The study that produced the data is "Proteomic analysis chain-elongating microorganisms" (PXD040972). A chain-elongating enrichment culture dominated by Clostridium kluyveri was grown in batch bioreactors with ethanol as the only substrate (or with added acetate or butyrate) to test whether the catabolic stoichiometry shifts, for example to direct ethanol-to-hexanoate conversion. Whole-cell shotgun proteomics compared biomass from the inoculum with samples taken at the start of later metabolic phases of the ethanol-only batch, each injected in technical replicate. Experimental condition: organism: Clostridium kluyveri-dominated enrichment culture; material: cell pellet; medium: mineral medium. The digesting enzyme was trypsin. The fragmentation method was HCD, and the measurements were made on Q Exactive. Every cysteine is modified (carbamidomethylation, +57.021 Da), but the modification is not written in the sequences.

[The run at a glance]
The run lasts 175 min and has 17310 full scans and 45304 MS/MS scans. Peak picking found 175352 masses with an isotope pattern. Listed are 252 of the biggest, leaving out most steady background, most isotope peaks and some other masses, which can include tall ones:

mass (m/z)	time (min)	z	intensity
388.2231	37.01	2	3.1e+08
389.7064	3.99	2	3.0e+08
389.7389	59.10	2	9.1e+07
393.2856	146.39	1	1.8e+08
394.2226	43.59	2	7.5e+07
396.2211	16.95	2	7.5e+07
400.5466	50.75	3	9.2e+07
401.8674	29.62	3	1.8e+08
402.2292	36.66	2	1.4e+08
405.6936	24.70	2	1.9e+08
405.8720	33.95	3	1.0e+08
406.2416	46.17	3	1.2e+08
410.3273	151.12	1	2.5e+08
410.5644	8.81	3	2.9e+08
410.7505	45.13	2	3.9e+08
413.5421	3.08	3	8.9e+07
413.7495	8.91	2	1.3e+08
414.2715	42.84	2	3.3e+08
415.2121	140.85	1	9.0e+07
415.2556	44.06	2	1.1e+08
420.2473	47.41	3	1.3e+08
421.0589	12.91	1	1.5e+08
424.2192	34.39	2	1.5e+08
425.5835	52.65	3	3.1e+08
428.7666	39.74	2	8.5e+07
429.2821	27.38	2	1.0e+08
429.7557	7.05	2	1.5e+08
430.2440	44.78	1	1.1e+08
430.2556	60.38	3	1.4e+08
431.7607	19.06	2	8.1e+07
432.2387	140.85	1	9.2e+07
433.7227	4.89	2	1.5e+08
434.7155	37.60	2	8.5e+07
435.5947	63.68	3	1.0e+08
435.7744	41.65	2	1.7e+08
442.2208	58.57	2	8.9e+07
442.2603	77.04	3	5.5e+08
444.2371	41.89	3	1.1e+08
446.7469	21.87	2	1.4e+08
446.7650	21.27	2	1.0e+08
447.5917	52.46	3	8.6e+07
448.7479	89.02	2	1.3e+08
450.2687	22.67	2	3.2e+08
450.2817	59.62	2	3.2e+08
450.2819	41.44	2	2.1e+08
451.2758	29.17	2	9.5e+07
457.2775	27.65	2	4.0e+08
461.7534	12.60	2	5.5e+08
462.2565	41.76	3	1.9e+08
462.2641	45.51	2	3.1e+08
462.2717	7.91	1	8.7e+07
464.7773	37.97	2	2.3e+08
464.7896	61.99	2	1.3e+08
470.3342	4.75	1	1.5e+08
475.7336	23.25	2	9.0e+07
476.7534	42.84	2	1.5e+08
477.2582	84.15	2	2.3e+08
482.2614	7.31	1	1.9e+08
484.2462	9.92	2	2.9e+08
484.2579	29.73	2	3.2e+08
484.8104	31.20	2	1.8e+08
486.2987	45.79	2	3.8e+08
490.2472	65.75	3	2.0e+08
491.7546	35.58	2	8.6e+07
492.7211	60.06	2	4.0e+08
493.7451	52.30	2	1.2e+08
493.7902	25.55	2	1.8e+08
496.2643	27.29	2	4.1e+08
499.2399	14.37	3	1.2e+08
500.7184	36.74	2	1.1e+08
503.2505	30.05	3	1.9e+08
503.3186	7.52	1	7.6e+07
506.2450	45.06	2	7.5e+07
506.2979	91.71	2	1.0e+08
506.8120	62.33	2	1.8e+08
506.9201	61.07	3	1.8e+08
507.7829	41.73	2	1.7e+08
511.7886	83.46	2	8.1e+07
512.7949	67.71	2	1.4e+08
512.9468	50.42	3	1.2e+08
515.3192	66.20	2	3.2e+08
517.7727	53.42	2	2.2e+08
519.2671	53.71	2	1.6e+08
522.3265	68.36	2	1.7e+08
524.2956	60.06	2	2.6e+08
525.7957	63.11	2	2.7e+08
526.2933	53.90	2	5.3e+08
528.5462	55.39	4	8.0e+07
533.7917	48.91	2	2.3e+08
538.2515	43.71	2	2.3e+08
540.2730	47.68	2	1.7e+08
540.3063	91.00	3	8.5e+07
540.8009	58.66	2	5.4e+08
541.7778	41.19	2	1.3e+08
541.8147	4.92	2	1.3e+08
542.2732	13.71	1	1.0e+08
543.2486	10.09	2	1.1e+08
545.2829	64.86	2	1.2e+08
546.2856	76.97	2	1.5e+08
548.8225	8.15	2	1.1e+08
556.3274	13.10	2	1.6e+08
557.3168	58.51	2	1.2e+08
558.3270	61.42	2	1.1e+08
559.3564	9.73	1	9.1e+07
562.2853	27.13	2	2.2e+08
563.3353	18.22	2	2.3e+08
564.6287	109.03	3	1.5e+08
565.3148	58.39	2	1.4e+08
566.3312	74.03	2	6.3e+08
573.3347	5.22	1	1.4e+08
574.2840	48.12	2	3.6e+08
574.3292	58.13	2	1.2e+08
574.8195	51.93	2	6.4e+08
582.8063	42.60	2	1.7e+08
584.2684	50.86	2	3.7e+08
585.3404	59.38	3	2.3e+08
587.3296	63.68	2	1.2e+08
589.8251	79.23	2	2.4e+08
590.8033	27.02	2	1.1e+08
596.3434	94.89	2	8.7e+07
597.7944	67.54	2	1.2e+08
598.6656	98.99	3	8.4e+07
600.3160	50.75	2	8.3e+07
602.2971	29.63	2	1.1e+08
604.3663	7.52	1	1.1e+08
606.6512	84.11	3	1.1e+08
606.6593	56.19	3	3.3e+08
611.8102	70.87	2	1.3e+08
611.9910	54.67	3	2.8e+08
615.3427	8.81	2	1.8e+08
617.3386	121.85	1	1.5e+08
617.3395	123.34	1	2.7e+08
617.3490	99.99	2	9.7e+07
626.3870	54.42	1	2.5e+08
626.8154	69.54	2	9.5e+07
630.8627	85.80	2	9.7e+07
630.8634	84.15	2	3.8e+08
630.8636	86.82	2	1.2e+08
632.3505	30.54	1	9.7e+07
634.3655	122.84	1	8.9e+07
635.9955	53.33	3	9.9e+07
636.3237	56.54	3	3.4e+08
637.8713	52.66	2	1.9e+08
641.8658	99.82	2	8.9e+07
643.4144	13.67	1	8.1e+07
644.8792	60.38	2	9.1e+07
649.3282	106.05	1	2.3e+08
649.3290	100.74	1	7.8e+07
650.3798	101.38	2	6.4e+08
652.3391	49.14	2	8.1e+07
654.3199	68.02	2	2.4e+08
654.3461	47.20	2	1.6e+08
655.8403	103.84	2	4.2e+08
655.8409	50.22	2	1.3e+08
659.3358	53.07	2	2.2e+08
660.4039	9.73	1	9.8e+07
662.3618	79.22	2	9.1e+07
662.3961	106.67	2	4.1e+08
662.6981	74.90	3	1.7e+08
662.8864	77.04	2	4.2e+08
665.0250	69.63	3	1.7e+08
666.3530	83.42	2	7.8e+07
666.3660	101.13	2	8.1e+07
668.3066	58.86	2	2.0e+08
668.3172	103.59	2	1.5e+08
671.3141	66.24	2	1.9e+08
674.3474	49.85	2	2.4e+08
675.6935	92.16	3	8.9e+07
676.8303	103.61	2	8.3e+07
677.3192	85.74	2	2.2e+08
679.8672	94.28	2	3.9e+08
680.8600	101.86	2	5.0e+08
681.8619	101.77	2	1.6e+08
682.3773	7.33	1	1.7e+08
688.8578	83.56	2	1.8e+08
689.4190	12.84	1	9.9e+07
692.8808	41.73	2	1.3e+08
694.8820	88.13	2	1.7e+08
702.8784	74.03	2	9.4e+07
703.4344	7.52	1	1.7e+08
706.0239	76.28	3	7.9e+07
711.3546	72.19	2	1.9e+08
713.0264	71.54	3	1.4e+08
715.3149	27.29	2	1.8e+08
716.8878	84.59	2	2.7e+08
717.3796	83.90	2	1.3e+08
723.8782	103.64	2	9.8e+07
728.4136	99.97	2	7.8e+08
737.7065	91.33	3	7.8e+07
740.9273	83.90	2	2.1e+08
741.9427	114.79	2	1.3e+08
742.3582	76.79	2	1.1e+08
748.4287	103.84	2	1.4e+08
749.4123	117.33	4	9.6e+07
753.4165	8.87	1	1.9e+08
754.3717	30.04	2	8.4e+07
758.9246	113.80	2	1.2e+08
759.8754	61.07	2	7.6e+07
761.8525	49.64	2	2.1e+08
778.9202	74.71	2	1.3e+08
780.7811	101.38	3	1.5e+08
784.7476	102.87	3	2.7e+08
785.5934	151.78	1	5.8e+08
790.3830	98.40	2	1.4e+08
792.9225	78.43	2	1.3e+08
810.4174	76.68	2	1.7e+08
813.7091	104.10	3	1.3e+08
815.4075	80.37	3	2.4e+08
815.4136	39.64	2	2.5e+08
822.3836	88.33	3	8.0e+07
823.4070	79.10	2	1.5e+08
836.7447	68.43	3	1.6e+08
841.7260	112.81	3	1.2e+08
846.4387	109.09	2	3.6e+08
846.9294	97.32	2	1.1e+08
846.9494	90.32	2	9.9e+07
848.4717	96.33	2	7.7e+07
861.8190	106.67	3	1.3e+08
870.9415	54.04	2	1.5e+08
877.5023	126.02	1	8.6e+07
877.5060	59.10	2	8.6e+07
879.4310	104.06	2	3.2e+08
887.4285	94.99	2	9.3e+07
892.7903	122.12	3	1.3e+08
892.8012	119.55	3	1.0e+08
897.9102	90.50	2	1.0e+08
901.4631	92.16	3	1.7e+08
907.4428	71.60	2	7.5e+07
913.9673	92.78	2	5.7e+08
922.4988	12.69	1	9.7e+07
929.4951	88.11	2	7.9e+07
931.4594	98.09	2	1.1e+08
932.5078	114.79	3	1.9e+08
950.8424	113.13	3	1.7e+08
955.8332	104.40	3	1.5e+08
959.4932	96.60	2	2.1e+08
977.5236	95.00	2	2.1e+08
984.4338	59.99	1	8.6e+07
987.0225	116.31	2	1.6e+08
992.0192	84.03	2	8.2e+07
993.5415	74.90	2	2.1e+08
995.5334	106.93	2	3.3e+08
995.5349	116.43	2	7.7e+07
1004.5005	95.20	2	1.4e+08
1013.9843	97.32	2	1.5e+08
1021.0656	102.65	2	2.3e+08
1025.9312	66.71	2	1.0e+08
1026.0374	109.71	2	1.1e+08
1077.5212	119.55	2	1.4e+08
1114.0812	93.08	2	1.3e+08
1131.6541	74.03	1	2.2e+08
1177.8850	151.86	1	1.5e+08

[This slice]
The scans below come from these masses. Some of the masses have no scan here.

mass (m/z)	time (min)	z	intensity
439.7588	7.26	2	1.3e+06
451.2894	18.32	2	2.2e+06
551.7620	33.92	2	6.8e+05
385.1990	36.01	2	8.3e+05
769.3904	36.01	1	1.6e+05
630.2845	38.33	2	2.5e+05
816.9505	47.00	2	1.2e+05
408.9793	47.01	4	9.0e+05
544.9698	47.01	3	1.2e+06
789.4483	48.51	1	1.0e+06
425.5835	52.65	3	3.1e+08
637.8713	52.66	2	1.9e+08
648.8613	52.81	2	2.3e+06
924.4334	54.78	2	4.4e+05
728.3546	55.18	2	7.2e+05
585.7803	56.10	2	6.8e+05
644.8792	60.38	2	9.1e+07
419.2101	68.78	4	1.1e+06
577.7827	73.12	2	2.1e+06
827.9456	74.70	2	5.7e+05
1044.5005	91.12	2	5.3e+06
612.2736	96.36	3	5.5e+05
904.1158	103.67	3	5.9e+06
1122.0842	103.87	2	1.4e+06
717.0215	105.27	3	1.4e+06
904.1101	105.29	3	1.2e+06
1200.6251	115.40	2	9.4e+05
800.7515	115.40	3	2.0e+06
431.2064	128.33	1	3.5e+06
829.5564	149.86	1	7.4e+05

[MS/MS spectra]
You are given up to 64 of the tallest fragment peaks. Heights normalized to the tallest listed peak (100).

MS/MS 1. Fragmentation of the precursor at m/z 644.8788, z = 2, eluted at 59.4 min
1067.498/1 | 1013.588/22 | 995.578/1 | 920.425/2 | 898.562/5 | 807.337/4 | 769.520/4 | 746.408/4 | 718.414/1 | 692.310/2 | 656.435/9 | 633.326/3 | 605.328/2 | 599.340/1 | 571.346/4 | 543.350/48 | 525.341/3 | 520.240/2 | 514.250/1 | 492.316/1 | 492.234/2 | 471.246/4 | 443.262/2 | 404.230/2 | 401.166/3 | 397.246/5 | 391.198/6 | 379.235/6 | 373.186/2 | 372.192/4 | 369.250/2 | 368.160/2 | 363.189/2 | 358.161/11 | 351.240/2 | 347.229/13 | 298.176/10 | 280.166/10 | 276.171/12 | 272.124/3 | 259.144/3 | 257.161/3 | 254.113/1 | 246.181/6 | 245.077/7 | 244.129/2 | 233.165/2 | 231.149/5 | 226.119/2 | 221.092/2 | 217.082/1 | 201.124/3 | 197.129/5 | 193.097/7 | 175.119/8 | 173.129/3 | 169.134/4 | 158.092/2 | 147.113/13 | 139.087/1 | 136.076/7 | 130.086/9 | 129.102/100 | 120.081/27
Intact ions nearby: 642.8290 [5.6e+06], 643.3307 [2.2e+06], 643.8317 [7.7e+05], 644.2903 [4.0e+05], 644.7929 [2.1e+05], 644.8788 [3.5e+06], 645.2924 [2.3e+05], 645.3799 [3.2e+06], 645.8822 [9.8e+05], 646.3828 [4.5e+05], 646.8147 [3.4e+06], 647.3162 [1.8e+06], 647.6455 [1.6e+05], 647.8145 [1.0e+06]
Annotation: nothing assigned
Top hit: no confident match

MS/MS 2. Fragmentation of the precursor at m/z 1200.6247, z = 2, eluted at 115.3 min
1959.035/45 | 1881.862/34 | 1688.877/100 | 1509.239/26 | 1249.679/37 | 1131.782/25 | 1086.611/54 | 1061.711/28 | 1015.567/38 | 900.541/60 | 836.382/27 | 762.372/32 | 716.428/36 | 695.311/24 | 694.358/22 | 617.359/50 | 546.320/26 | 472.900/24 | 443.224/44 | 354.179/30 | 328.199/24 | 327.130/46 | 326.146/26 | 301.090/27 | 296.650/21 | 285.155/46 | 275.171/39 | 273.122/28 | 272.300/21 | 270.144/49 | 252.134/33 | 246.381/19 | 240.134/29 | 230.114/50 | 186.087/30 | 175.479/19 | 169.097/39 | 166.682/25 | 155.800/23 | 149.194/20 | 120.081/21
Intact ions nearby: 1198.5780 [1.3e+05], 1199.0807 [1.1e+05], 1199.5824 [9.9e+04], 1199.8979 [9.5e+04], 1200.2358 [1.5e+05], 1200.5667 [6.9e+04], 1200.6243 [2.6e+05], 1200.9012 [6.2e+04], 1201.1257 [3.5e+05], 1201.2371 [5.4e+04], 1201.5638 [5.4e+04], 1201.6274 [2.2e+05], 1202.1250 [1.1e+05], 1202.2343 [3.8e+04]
Annotation:
mz,ion
275.171,y3
546.320,y6
617.359,y7
716.428,y8
900.541,y10
1015.567,y11
1086.611,y12
1249.679,y13
1688.877,y17
285.155,b3
443.224,b5
694.358,b8-H2O
230.114,ASA internal
252.134,PAT-H2O internal
270.144,PAT internal
327.130,PDN internal
Top hit: VANASPATPDNLYADALVASALAGK
Estimated confidence: 90%

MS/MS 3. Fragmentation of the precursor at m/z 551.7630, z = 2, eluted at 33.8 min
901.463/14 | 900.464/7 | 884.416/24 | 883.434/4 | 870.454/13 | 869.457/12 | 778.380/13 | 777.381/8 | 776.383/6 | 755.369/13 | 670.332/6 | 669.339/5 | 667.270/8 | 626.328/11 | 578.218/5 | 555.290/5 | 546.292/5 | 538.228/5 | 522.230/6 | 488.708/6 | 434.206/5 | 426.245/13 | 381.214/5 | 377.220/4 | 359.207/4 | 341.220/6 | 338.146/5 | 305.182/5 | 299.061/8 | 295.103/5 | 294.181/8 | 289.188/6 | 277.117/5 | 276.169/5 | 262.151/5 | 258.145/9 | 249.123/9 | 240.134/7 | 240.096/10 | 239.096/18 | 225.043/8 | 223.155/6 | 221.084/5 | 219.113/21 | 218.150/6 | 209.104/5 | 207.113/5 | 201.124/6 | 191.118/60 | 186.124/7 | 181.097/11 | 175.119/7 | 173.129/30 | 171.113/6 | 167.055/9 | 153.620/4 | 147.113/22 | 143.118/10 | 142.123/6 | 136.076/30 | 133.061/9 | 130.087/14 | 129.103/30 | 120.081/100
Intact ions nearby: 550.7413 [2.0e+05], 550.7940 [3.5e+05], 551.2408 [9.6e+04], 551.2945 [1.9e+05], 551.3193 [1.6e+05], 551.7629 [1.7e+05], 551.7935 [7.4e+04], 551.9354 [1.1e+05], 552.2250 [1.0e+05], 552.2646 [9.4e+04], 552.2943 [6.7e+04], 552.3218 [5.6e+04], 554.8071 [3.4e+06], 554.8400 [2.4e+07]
Annotation:
mz,ion
147.113,y1
218.150,y2
289.188,y3
426.245,y4
555.290,y5
626.328,y6
755.369,y7
884.416,y8
219.113,b2
129.103,y1-H2O
130.087,y1-NH3
201.124,y2-NH3
191.118,a2
209.104,HA internal
249.123,FE-CO internal
277.117,FE internal
338.146,AEH internal
120.081,immonium F
Top hit: AFEEAEHAAK
Estimated confidence: 99%

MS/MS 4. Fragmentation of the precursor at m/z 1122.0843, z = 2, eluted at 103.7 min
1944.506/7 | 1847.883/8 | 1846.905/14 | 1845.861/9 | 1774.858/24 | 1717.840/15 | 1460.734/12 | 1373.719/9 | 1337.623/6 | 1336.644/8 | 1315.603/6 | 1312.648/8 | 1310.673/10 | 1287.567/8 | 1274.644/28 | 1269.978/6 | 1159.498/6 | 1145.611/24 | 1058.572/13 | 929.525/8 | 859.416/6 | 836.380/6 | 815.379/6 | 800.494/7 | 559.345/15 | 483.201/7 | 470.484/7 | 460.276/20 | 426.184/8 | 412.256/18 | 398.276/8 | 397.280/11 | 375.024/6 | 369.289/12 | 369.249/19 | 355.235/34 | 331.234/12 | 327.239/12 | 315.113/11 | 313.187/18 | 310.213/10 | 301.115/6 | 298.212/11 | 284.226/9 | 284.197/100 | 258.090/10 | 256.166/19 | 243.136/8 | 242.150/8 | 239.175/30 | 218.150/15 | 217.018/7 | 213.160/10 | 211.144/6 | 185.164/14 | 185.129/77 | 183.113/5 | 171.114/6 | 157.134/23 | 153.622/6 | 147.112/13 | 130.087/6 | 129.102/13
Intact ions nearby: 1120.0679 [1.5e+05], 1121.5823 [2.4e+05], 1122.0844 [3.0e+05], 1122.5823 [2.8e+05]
Annotation:
mz,ion
147.112,y1
218.150,y2
331.234,y3
460.276,y4
559.345,y5
800.494,y7
929.525,y8
1058.572,y9
1145.611,y10
1274.644,y11
1373.719,y12
1460.734,y13
1717.840,y15
859.416,y15(2+)
1774.858,y16
1845.861,y17
185.129,b2
284.197,b3
397.280,b4
129.102,y1-H2O
130.087,y1-NH3
157.134,a2
171.114,AV internal
185.164,VI-CO internal
213.160,VI internal
242.150,QI internal
243.136,EI internal
258.090,PC internal
315.113,GPC internal
355.235,AVIA internal
Top hit: LAVIAGPCSVESEEQIVEIAK selected as M+1
Estimated confidence: 99%

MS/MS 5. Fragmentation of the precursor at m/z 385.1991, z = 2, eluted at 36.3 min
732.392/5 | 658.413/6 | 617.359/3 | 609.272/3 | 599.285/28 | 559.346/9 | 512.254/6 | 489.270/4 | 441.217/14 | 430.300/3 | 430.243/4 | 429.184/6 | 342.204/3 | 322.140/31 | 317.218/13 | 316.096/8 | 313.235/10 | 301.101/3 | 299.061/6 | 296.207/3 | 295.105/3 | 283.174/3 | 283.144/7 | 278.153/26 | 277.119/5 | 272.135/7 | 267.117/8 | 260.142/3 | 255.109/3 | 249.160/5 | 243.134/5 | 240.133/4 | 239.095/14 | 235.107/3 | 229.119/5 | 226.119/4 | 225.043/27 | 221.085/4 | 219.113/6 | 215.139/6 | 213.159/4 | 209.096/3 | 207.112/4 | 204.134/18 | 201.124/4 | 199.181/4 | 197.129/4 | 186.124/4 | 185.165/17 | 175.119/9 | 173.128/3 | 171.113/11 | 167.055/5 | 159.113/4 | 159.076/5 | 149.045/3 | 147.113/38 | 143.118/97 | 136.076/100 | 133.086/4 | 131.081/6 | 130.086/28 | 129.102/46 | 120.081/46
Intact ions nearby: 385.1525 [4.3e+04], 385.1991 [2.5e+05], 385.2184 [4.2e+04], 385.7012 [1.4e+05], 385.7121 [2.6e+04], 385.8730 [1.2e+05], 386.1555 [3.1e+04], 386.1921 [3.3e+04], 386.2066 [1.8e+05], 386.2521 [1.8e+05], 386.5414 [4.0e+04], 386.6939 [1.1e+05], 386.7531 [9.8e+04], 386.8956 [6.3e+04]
Annotation:
mz,ion
147.113,y1
278.153,y2
441.217,y3
512.254,y4
599.285,y5
171.113,b2
129.102,y1-H2O
130.086,y1-NH3
260.142,y2-H2O
240.133,b3-H2O
143.118,a2
131.081,SA-CO internal
159.076,SA internal
173.128,LS-CO internal
201.124,LS internal
207.112,AY-CO internal
235.107,AY internal
322.140,SAY internal
136.076,immonium Y
Top hit: GLSAYMK
Estimated confidence: 85%

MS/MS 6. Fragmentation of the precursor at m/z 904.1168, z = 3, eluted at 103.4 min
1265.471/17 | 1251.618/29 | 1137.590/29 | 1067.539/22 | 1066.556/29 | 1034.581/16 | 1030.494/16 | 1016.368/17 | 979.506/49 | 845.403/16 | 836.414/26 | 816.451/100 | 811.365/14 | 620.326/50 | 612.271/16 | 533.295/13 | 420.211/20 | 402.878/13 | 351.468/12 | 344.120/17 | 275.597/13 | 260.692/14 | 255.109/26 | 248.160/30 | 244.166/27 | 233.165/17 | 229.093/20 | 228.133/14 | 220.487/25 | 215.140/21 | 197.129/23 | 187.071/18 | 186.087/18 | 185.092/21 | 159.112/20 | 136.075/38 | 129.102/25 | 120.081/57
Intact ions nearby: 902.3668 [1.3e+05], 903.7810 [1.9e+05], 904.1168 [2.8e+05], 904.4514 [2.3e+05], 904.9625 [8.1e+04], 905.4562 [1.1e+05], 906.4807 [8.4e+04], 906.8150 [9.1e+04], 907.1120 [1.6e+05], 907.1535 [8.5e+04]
Annotation:
mz,ion
248.160,y2
420.211,y4
533.295,y5
620.326,y6
816.451,y8
979.506,y9
1066.556,y10
1137.590,y11
1251.618,y12
845.403,b7
1030.494,b9
129.102,y1-H2O
233.165,a2
186.087,QG internal
197.129,PV internal
228.133,LN internal
229.093,NN internal
344.120,NND internal
120.081,immonium F
136.075,immonium Y
Top hit: FLNNDLQGQSVEINASYPVSLGDTK selected as M+1
Estimated confidence: 90%

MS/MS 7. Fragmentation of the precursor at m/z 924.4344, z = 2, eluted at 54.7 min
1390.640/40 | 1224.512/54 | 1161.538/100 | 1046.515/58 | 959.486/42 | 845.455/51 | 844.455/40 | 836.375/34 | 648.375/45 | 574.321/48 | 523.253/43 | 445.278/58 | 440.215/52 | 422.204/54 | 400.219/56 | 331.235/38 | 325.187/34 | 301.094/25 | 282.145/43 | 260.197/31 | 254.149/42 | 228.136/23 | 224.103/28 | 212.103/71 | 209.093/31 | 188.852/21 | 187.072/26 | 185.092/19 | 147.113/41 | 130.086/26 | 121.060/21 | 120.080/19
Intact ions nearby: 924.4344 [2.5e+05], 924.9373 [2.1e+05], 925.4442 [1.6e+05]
Annotation:
mz,ion
147.113,y1
260.197,y2
331.235,y3
445.278,y4
574.321,y5
844.455,y8
959.486,y9
1046.515,y10
1161.538,y11
1390.640,y13
187.072,b2
130.086,y1-NH3
282.145,b3-H2O
440.215,b5-H2O
228.136,GLG internal
Top hit: EGLGTTQDSN[Deamidated]GNVENAIK
Estimated confidence: 99%

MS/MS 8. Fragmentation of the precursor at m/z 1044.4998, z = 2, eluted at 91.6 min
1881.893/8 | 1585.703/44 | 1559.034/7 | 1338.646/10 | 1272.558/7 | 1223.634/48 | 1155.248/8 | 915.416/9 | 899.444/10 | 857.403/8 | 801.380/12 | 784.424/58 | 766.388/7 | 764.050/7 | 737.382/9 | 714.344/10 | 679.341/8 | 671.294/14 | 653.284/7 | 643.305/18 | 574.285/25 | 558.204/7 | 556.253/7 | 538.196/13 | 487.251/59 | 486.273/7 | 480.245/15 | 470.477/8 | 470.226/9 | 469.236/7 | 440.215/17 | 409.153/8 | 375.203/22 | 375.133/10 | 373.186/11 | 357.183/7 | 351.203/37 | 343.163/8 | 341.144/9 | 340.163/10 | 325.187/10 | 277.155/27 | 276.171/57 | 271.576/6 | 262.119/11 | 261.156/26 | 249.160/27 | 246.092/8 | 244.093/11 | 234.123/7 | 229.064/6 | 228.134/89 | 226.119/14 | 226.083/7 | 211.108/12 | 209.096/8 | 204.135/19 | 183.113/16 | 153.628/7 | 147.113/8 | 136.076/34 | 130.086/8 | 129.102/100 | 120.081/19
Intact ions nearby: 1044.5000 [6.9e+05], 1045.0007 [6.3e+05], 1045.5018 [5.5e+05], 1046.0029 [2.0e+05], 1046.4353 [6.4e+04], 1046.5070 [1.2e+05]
Annotation:
mz,ion
147.113,y1
204.135,y2
351.203,y3
480.245,y4
643.305,y5
714.344,y6
801.380,y7
915.416,y8
1585.703,y14
857.403,y15(2+)
228.134,b2
375.203,b3
129.102,y1-H2O
130.086,y1-NH3
211.108,b2-NH3
486.273,b4-NH3
558.204,PSEDE internal
120.081,immonium F
136.076,immonium Y
Top hit: INFKPSEDELNSAYEFGK
Estimated confidence: 99%

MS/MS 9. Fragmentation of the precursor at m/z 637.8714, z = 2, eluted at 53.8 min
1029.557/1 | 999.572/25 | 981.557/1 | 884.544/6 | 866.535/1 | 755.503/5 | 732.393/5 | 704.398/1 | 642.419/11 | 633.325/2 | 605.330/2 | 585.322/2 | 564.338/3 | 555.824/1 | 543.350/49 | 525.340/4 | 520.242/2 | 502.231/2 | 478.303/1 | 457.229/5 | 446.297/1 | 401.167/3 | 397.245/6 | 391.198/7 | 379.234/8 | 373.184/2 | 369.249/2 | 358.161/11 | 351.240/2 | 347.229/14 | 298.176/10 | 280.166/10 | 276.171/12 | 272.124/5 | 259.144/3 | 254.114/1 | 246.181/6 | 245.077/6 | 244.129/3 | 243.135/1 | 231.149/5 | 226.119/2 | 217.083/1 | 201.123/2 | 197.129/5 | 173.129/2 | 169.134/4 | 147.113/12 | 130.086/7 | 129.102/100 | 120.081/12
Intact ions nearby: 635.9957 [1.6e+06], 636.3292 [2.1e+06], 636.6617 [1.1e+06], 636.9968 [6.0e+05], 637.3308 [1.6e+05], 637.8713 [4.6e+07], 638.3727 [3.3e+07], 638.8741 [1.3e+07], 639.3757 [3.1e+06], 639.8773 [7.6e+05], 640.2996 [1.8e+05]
Annotation:
mz,ion
147.113,y1
246.181,y2
347.229,y3
446.297,y4
543.350,y5
642.419,y6
755.503,y7
884.544,y8
999.572,y9
564.338,y10(2+)
276.171,b2
391.198,b3
520.242,b4
633.325,b5
732.393,b6
1029.557,b9
129.102,y1-H2O
130.086,y1-NH3
525.340,y5-H2O
369.249,y7-H2O(2+)
866.535,y8-H2O
981.557,y9-H2O
259.144,b2-NH3
373.184,b3-H2O
502.231,b4-H2O
605.330,a5
704.398,a6
169.134,VP-CO internal
173.129,VT-CO internal
197.129,VP internal
201.123,VT internal
217.083,DE-CO internal
243.135,EI internal
244.129,KD internal
245.077,DE internal
280.166,PVT-H2O internal
298.176,PVT internal
358.161,DEI internal
397.245,VPVT internal
457.229,DEIV internal
120.081,immonium F
Top hit: FKDEIVPVTVK
Estimated confidence: 99%

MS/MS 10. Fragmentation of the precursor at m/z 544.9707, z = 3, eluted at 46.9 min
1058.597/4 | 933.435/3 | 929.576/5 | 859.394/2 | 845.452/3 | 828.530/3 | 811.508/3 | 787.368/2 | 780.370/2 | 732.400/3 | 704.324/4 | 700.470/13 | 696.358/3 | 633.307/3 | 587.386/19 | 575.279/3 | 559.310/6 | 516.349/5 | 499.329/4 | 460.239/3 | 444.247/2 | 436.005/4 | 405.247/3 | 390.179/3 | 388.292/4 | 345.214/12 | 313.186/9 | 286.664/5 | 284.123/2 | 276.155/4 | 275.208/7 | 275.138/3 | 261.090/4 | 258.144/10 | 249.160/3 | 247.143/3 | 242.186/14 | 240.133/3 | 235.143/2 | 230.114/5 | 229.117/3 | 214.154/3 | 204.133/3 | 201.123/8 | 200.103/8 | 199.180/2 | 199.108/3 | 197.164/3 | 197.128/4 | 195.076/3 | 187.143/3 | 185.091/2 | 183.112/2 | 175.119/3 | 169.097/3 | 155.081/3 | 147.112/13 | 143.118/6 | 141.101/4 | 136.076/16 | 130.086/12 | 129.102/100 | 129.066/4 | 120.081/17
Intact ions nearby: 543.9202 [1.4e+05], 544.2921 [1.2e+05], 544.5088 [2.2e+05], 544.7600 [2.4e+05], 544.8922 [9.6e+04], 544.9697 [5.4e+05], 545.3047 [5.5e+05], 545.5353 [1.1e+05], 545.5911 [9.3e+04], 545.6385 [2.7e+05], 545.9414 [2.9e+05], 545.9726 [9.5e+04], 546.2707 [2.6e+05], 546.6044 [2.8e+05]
Annotation:
mz,ion
147.112,y1
275.208,y2
388.292,y3
516.349,y4
587.386,y5
700.470,y6
828.530,y7
929.576,y8
696.358,y12(2+)
242.186,b2
444.247,b4
575.279,b5
704.324,b6
933.435,b8
129.102,y1-H2O
130.086,y1-NH3
811.508,y7-NH3
787.368,b7-H2O
313.186,QIA internal
Top hit: LKSDMETQIAQLKK
Estimated confidence: 99%

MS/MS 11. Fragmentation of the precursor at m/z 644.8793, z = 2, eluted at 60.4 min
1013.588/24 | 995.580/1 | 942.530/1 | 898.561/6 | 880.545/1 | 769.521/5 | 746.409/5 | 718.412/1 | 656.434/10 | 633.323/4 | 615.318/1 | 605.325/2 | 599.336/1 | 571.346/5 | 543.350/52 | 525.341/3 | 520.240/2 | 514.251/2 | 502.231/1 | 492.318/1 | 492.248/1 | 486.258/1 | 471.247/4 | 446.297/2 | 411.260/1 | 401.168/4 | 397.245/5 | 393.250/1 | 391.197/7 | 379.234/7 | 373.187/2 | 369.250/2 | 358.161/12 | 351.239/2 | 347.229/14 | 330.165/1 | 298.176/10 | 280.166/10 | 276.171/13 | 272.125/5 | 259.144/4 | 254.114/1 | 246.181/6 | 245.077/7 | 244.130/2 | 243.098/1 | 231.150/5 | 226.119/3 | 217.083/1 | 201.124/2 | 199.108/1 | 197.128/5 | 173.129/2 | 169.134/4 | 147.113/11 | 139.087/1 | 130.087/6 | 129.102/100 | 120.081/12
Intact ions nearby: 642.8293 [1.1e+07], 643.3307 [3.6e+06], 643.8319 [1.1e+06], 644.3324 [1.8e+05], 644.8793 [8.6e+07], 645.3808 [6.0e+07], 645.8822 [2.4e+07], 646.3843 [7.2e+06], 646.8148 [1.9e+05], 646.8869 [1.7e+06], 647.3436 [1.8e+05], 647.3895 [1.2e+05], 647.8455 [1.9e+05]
Annotation: nothing assigned
Top hit: unassigned

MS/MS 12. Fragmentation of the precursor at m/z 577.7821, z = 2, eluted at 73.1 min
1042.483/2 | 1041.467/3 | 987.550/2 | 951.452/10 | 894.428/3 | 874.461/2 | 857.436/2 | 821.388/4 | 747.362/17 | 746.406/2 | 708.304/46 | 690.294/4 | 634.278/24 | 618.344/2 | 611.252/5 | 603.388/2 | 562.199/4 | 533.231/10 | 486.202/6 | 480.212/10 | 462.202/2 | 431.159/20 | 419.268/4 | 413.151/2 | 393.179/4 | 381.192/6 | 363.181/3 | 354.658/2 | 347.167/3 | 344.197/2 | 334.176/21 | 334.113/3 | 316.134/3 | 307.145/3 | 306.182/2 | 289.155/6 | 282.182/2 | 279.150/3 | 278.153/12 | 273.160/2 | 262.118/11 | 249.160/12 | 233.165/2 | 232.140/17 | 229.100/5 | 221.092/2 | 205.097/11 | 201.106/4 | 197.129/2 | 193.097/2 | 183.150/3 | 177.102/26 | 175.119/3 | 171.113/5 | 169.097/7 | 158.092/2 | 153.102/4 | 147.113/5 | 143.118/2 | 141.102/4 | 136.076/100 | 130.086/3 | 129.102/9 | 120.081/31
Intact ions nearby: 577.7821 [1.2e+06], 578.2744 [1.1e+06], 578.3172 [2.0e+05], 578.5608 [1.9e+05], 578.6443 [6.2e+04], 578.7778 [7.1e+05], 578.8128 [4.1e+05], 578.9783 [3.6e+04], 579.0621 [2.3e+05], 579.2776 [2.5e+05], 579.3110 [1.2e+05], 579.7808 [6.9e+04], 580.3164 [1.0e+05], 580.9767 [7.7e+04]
Annotation:
mz,ion
147.113,y1
278.153,y2
393.179,y3
480.212,y4
611.252,y5
708.304,y6
354.658,y6(2+)
821.388,y7
1041.467,y9
171.113,b2
334.176,b3
129.102,y1-H2O
130.086,y1-NH3
462.202,y4-H2O
690.294,y6-H2O
153.102,b2-H2O
143.118,a2
306.182,a3
193.097,GY-CO internal
201.106,PM-CO internal
221.092,GY internal
229.100,PM internal
316.134,PMS internal
431.159,PMSD internal
562.199,PMSDM internal
136.076,immonium Y
Top hit: LGYIPMSDMK
Estimated confidence: 99%

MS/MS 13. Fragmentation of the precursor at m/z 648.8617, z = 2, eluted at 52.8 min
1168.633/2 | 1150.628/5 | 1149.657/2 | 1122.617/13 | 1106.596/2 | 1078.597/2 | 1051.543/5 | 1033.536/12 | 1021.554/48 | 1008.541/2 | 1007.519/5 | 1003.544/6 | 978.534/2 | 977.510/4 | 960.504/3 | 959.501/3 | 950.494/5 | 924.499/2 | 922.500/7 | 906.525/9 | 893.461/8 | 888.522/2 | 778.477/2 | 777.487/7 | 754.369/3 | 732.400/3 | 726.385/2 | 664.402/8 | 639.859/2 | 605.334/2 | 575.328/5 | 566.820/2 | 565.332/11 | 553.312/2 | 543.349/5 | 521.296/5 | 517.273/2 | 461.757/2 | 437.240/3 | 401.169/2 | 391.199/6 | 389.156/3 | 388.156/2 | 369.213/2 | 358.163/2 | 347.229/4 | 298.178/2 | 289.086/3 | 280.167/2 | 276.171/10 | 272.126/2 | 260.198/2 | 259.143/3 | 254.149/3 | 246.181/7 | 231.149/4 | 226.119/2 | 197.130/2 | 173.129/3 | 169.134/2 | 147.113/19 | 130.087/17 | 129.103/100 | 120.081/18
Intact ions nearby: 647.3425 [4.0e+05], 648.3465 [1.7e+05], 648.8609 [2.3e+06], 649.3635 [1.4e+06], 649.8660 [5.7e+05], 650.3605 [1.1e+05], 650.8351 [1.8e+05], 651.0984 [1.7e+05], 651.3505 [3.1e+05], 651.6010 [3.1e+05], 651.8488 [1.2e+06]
Annotation: nothing assigned
Top hit: no peptide assigned

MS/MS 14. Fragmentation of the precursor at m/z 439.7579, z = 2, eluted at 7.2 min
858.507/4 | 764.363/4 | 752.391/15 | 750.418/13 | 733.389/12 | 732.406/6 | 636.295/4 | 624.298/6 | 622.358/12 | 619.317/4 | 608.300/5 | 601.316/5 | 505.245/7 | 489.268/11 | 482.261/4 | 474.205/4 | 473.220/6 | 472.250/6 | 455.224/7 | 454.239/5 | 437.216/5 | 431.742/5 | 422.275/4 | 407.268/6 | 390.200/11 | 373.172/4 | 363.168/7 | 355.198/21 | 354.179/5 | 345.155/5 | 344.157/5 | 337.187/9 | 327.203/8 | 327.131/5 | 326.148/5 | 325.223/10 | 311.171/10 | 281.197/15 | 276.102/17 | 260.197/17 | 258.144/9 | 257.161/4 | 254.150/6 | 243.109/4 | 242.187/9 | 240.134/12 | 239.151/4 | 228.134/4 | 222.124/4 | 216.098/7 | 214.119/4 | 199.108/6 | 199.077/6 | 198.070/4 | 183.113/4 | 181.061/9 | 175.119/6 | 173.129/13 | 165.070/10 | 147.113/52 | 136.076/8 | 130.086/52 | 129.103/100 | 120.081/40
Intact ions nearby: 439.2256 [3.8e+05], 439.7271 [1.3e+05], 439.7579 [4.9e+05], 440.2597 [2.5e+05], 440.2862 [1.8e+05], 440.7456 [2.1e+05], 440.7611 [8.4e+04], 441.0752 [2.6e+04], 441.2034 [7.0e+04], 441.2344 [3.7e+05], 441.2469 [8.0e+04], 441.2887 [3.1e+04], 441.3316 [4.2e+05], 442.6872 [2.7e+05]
Annotation:
mz,ion
147.113,y1
260.197,y2
407.268,y3
622.358,y5
750.418,y6
257.161,b2
472.250,b4
619.317,b5
732.406,b6
129.103,y1-H2O
130.086,y1-NH3
242.187,y2-H2O
733.389,y6-NH3
239.151,b2-H2O
240.134,b2-NH3
354.179,b3-NH3
454.239,b4-H2O
455.224,b4-NH3
601.316,b5-H2O
326.148,QNT-H2O internal
344.157,QNT internal
345.155,NTF-H2O internal
363.168,NTF internal
120.081,immonium F
Top hit: KQNTFLK
Estimated confidence: 99%

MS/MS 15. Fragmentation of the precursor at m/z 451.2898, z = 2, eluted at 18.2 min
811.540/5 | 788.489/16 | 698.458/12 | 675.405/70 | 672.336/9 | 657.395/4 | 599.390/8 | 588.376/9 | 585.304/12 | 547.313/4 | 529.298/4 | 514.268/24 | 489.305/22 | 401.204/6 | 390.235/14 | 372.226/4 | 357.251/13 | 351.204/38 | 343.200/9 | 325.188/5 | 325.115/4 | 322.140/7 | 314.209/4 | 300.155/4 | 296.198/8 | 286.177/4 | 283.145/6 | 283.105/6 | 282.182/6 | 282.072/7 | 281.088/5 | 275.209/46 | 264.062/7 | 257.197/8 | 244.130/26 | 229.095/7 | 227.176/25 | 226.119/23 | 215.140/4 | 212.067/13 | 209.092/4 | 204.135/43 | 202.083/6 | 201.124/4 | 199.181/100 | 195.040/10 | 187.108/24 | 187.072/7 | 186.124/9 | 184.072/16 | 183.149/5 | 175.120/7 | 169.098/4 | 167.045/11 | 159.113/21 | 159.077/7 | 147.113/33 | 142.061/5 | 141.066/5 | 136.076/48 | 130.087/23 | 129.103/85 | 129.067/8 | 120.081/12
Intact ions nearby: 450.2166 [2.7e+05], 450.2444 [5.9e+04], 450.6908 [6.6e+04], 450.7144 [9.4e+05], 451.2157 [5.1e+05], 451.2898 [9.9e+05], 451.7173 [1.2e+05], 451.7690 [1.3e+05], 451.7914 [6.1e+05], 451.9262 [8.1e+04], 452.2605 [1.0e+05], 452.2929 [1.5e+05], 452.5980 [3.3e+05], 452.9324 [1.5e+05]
Annotation:
mz,ion
147.113,y1
275.209,y2
390.235,y3
489.305,y4
588.376,y5
675.405,y6
788.489,y7
227.176,b2
314.209,b3
129.103,y1-H2O
130.087,y1-NH3
257.197,y2-H2O
372.226,y3-H2O
286.177,y5-NH3(2+)
657.395,y6-H2O
296.198,b3-H2O
199.181,a2
343.200,VDK internal
401.204,SVVD internal
Top hit: LLSVVDKK
Estimated confidence: 99%

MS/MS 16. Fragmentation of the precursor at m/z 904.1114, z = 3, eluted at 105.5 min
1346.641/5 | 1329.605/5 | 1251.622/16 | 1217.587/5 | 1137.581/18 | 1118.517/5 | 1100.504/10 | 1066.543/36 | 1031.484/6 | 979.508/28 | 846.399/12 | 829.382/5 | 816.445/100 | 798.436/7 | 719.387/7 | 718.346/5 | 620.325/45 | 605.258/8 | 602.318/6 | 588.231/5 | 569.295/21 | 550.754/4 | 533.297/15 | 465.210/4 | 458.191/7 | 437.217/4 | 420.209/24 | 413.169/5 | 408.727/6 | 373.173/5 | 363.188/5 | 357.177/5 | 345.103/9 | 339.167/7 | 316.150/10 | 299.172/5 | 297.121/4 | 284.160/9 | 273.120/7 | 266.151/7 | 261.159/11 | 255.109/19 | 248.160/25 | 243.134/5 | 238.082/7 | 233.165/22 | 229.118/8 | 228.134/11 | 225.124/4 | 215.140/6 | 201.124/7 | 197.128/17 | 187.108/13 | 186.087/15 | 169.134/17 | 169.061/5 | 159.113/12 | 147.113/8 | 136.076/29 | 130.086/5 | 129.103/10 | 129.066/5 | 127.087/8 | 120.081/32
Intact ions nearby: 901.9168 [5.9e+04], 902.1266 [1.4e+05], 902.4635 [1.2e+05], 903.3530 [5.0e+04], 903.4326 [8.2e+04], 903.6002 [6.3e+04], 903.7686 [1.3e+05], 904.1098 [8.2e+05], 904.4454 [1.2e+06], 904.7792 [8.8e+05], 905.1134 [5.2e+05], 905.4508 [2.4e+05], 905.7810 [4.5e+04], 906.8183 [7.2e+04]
Annotation:
mz,ion
147.113,y1
248.160,y2
363.188,y3
420.209,y4
533.297,y5
620.325,y6
719.387,y7
816.445,y8
408.727,y8(2+)
979.508,y9
1066.543,y10
1137.581,y11
569.295,y11(2+)
1251.622,y12
261.159,b2
605.258,b5
718.346,b6
846.399,b7
1031.484,b9
1118.517,b10
1217.587,b11
129.103,y1-H2O
130.086,y1-NH3
602.318,y6-H2O
798.436,y8-H2O
588.231,b5-NH3
829.382,b7-NH3
1100.504,b10-H2O
1329.605,b12-NH3
233.165,a2
159.113,SV-CO internal
169.134,PV-CO internal
186.087,QG internal
187.108,SV internal
197.128,PV internal
201.124,SL internal
215.140,EI-CO internal
225.124,EI-H2O internal
228.134,IN internal
229.118,LN[Deamidated] internal
243.134,EI internal
255.109,GQS-H2O internal
266.151,PVS-H2O internal
273.120,GQS internal
284.160,PVS internal
299.172,LQG internal
316.150,SVE internal
345.103,N[Deamidated]ND internal
357.177,DLQ internal
373.173,SLGD internal
458.191,LN[Deamidated]ND internal
120.081,immonium F
136.076,immonium Y
Top hit: FLN[Deamidated]NDLQGQSVEINASYPVSLGDTK
Estimated confidence: 60%
Close rivals: FLNN[Deamidated]DLQGQSVEINASYPVSLGDTK - 35%
Positional isomers that this scan does not fully resolve.

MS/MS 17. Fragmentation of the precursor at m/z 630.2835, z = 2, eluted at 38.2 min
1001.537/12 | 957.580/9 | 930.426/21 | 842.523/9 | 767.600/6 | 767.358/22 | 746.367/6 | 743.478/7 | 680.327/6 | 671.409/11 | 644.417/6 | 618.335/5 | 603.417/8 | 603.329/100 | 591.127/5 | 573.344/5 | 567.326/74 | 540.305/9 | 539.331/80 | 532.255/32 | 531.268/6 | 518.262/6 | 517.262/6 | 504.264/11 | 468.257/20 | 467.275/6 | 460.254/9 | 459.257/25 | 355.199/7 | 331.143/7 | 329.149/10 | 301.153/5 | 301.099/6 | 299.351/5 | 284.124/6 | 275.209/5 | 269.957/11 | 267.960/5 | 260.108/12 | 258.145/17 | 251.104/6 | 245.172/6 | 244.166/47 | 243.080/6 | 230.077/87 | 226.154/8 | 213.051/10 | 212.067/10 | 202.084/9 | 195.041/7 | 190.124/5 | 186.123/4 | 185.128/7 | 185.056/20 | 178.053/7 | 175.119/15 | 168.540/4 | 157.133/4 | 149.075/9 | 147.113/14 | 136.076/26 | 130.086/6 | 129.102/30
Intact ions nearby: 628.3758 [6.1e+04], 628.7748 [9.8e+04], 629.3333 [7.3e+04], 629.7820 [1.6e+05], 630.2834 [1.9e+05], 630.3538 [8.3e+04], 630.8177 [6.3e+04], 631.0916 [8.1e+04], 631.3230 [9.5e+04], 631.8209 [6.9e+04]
Annotation:
mz,ion
147.113,y1
244.166,y2
517.262,y5
680.327,y6
767.358,y7
930.426,y8
230.077,b2
329.149,b3
129.102,y1-H2O
130.086,y1-NH3
226.154,y2-H2O
355.199,y3-H2O
212.067,b2-H2O
213.051,b2-NH3
202.084,a2
301.153,a3
136.076,immonium Y
518.262,y5+i
Top hit: DNVYSYGSEPK selected as M+1
Estimated confidence: 99%

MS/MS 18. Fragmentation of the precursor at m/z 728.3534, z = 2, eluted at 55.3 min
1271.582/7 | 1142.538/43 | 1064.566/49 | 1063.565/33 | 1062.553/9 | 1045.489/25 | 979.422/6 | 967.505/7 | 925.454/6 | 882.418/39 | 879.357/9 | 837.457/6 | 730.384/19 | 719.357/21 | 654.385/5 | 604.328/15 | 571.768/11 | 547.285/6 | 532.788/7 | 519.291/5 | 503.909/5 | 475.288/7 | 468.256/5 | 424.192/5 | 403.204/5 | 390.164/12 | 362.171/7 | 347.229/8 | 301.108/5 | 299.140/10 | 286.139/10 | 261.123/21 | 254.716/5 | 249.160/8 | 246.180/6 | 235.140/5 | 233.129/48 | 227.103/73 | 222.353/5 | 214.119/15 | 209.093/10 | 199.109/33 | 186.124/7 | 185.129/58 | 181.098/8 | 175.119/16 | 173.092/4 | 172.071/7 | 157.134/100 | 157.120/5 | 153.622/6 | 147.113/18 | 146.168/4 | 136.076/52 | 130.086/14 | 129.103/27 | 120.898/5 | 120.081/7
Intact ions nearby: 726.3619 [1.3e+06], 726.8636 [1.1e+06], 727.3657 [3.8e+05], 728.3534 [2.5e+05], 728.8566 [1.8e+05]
Annotation:
mz,ion
147.113,y1
246.180,y2
347.229,y3
475.288,y4
604.328,y5
719.357,y6
882.418,y7
1045.489,y8
1142.538,y9
571.768,y9(2+)
1271.582,y10
185.129,b2
129.103,y1-H2O
130.086,y1-NH3
157.134,a2
199.109,EP-CO internal
209.093,EP-H2O internal
227.103,EP internal
233.129,PY-CO internal
261.123,PY internal
390.164,EPY internal
136.076,immonium Y
Top hit: ALEPYYDEQTVK
Estimated confidence: 99%

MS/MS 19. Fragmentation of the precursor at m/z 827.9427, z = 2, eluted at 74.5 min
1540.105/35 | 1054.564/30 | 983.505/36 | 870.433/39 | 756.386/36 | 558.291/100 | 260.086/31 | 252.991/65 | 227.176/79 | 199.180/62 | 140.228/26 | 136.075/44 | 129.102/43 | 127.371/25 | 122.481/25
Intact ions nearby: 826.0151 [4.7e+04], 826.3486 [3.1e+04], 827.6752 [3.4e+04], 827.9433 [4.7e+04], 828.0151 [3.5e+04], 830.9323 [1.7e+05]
Annotation:
mz,ion
558.291,y6
756.386,y8
870.433,y9
983.505,y10
1054.564,y11
227.176,b2
129.102,y1-H2O
199.180,a2
Top hit: LILCTAINPTPAGEGK
Estimated confidence: 90%

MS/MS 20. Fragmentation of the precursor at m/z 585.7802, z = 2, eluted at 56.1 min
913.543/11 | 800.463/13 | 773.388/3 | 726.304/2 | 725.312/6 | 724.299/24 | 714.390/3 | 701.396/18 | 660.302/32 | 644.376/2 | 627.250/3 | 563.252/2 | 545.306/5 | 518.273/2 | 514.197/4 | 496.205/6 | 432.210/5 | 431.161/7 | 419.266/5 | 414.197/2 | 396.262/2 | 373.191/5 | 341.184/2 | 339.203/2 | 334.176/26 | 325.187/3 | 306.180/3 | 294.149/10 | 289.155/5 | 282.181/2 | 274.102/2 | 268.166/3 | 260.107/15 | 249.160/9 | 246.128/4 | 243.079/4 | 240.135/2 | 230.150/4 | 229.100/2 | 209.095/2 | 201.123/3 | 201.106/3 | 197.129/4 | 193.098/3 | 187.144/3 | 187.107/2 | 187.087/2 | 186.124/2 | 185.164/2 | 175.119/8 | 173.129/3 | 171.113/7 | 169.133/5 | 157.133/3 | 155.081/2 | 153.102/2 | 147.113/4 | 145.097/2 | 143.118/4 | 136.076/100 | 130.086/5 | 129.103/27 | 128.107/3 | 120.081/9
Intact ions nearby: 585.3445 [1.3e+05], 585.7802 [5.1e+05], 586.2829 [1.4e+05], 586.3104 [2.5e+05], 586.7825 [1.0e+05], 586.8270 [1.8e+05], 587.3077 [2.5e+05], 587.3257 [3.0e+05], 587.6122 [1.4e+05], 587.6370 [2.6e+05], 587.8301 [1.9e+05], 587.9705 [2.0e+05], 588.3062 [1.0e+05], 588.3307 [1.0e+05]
Compared with scan 12, the neutral mass is about 16.00 Da heavier. Shared peaks include that scan's b2, b3 and y1. Moved by the same mass: scan 12's y2 to 294.149, y4 to 496.205, y5 to 627.250, y6 to 724.299.
Annotation:
mz,ion
147.113,y1
294.149,y2
496.205,y4
627.250,y5
724.299,y6
171.113,b2
334.176,b3
129.103,y1-H2O
130.086,y1-NH3
230.150,y2-CH4SO
432.210,y4-CH4SO
563.252,y5-CH4SO
660.302,y6-CH4SO
773.388,y7-CH4SO
153.102,b2-H2O
143.118,a2
306.180,a3
201.106,PM-CO internal
229.100,PM internal
431.161,PMSD internal
136.076,immonium Y
Top hit: LGYIPMSDM[Oxidation]K
Estimated confidence: 99%

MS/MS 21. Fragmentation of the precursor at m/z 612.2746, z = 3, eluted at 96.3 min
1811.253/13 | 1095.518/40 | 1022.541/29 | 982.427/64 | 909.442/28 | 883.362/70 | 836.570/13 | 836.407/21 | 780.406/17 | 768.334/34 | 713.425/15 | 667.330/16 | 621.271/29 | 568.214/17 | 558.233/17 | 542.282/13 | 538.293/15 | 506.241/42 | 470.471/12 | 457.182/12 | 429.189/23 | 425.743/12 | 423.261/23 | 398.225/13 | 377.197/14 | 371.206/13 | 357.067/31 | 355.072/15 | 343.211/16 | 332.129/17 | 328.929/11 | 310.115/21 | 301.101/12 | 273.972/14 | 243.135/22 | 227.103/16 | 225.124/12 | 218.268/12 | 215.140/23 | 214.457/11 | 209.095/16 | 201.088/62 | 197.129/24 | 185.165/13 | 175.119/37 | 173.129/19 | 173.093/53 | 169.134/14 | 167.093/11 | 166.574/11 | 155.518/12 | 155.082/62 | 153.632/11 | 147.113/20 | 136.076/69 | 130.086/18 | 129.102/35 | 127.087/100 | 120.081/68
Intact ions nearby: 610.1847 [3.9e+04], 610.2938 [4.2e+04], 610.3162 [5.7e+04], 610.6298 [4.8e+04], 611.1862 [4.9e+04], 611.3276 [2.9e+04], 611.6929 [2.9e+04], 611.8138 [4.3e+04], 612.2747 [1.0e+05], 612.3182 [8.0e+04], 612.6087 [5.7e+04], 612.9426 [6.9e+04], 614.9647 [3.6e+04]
Annotation:
mz,ion
175.119,y1
377.197,y3
506.241,y4
621.271,y5
768.334,y6
883.362,y7
982.427,y8
1095.518,y9
155.082,b2
127.087,a2
310.115,DGH internal
332.129,EAM internal
457.182,FDGH internal
120.081,immonium F
Top hit: GPEFDGHLVDFDEAMR
Estimated confidence: 99%

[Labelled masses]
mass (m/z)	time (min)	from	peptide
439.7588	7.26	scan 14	KQNTFLK
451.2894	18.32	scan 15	LLSVVDKK
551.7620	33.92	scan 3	AFEEAEHAAK
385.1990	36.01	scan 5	GLSAYMK
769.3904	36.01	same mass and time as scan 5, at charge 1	GLSAYMK
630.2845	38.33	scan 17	DNVYSYGSEPK selected as M+1
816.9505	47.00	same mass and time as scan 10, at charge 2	LKSDMETQIAQLKK
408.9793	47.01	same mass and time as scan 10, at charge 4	LKSDMETQIAQLKK
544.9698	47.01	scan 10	LKSDMETQIAQLKK
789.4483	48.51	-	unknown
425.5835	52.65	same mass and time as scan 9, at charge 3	FKDEIVPVTVK
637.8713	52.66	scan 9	FKDEIVPVTVK
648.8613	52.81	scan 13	unknown
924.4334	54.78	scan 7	EGLGTTQDSN[Deamidated]GNVENAIK
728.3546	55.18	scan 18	ALEPYYDEQTVK
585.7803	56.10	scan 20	LGYIPMSDM[Oxidation]K
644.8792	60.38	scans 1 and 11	unknown
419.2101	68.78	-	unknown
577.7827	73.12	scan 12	LGYIPMSDMK
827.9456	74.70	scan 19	LILCTAINPTPAGEGK
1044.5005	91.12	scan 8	INFKPSEDELNSAYEFGK
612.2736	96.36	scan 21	GPEFDGHLVDFDEAMR
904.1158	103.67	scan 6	FLNNDLQGQSVEINASYPVSLGDTK selected as M+1
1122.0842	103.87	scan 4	LAVIAGPCSVESEEQIVEIAK selected as M+1
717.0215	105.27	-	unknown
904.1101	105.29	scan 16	FLN[Deamidated]NDLQGQSVEINASYPVSLGDTK (site uncertain)
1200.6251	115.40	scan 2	VANASPATPDNLYADALVASALAGK
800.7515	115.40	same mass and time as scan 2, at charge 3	VANASPATPDNLYADALVASALAGK
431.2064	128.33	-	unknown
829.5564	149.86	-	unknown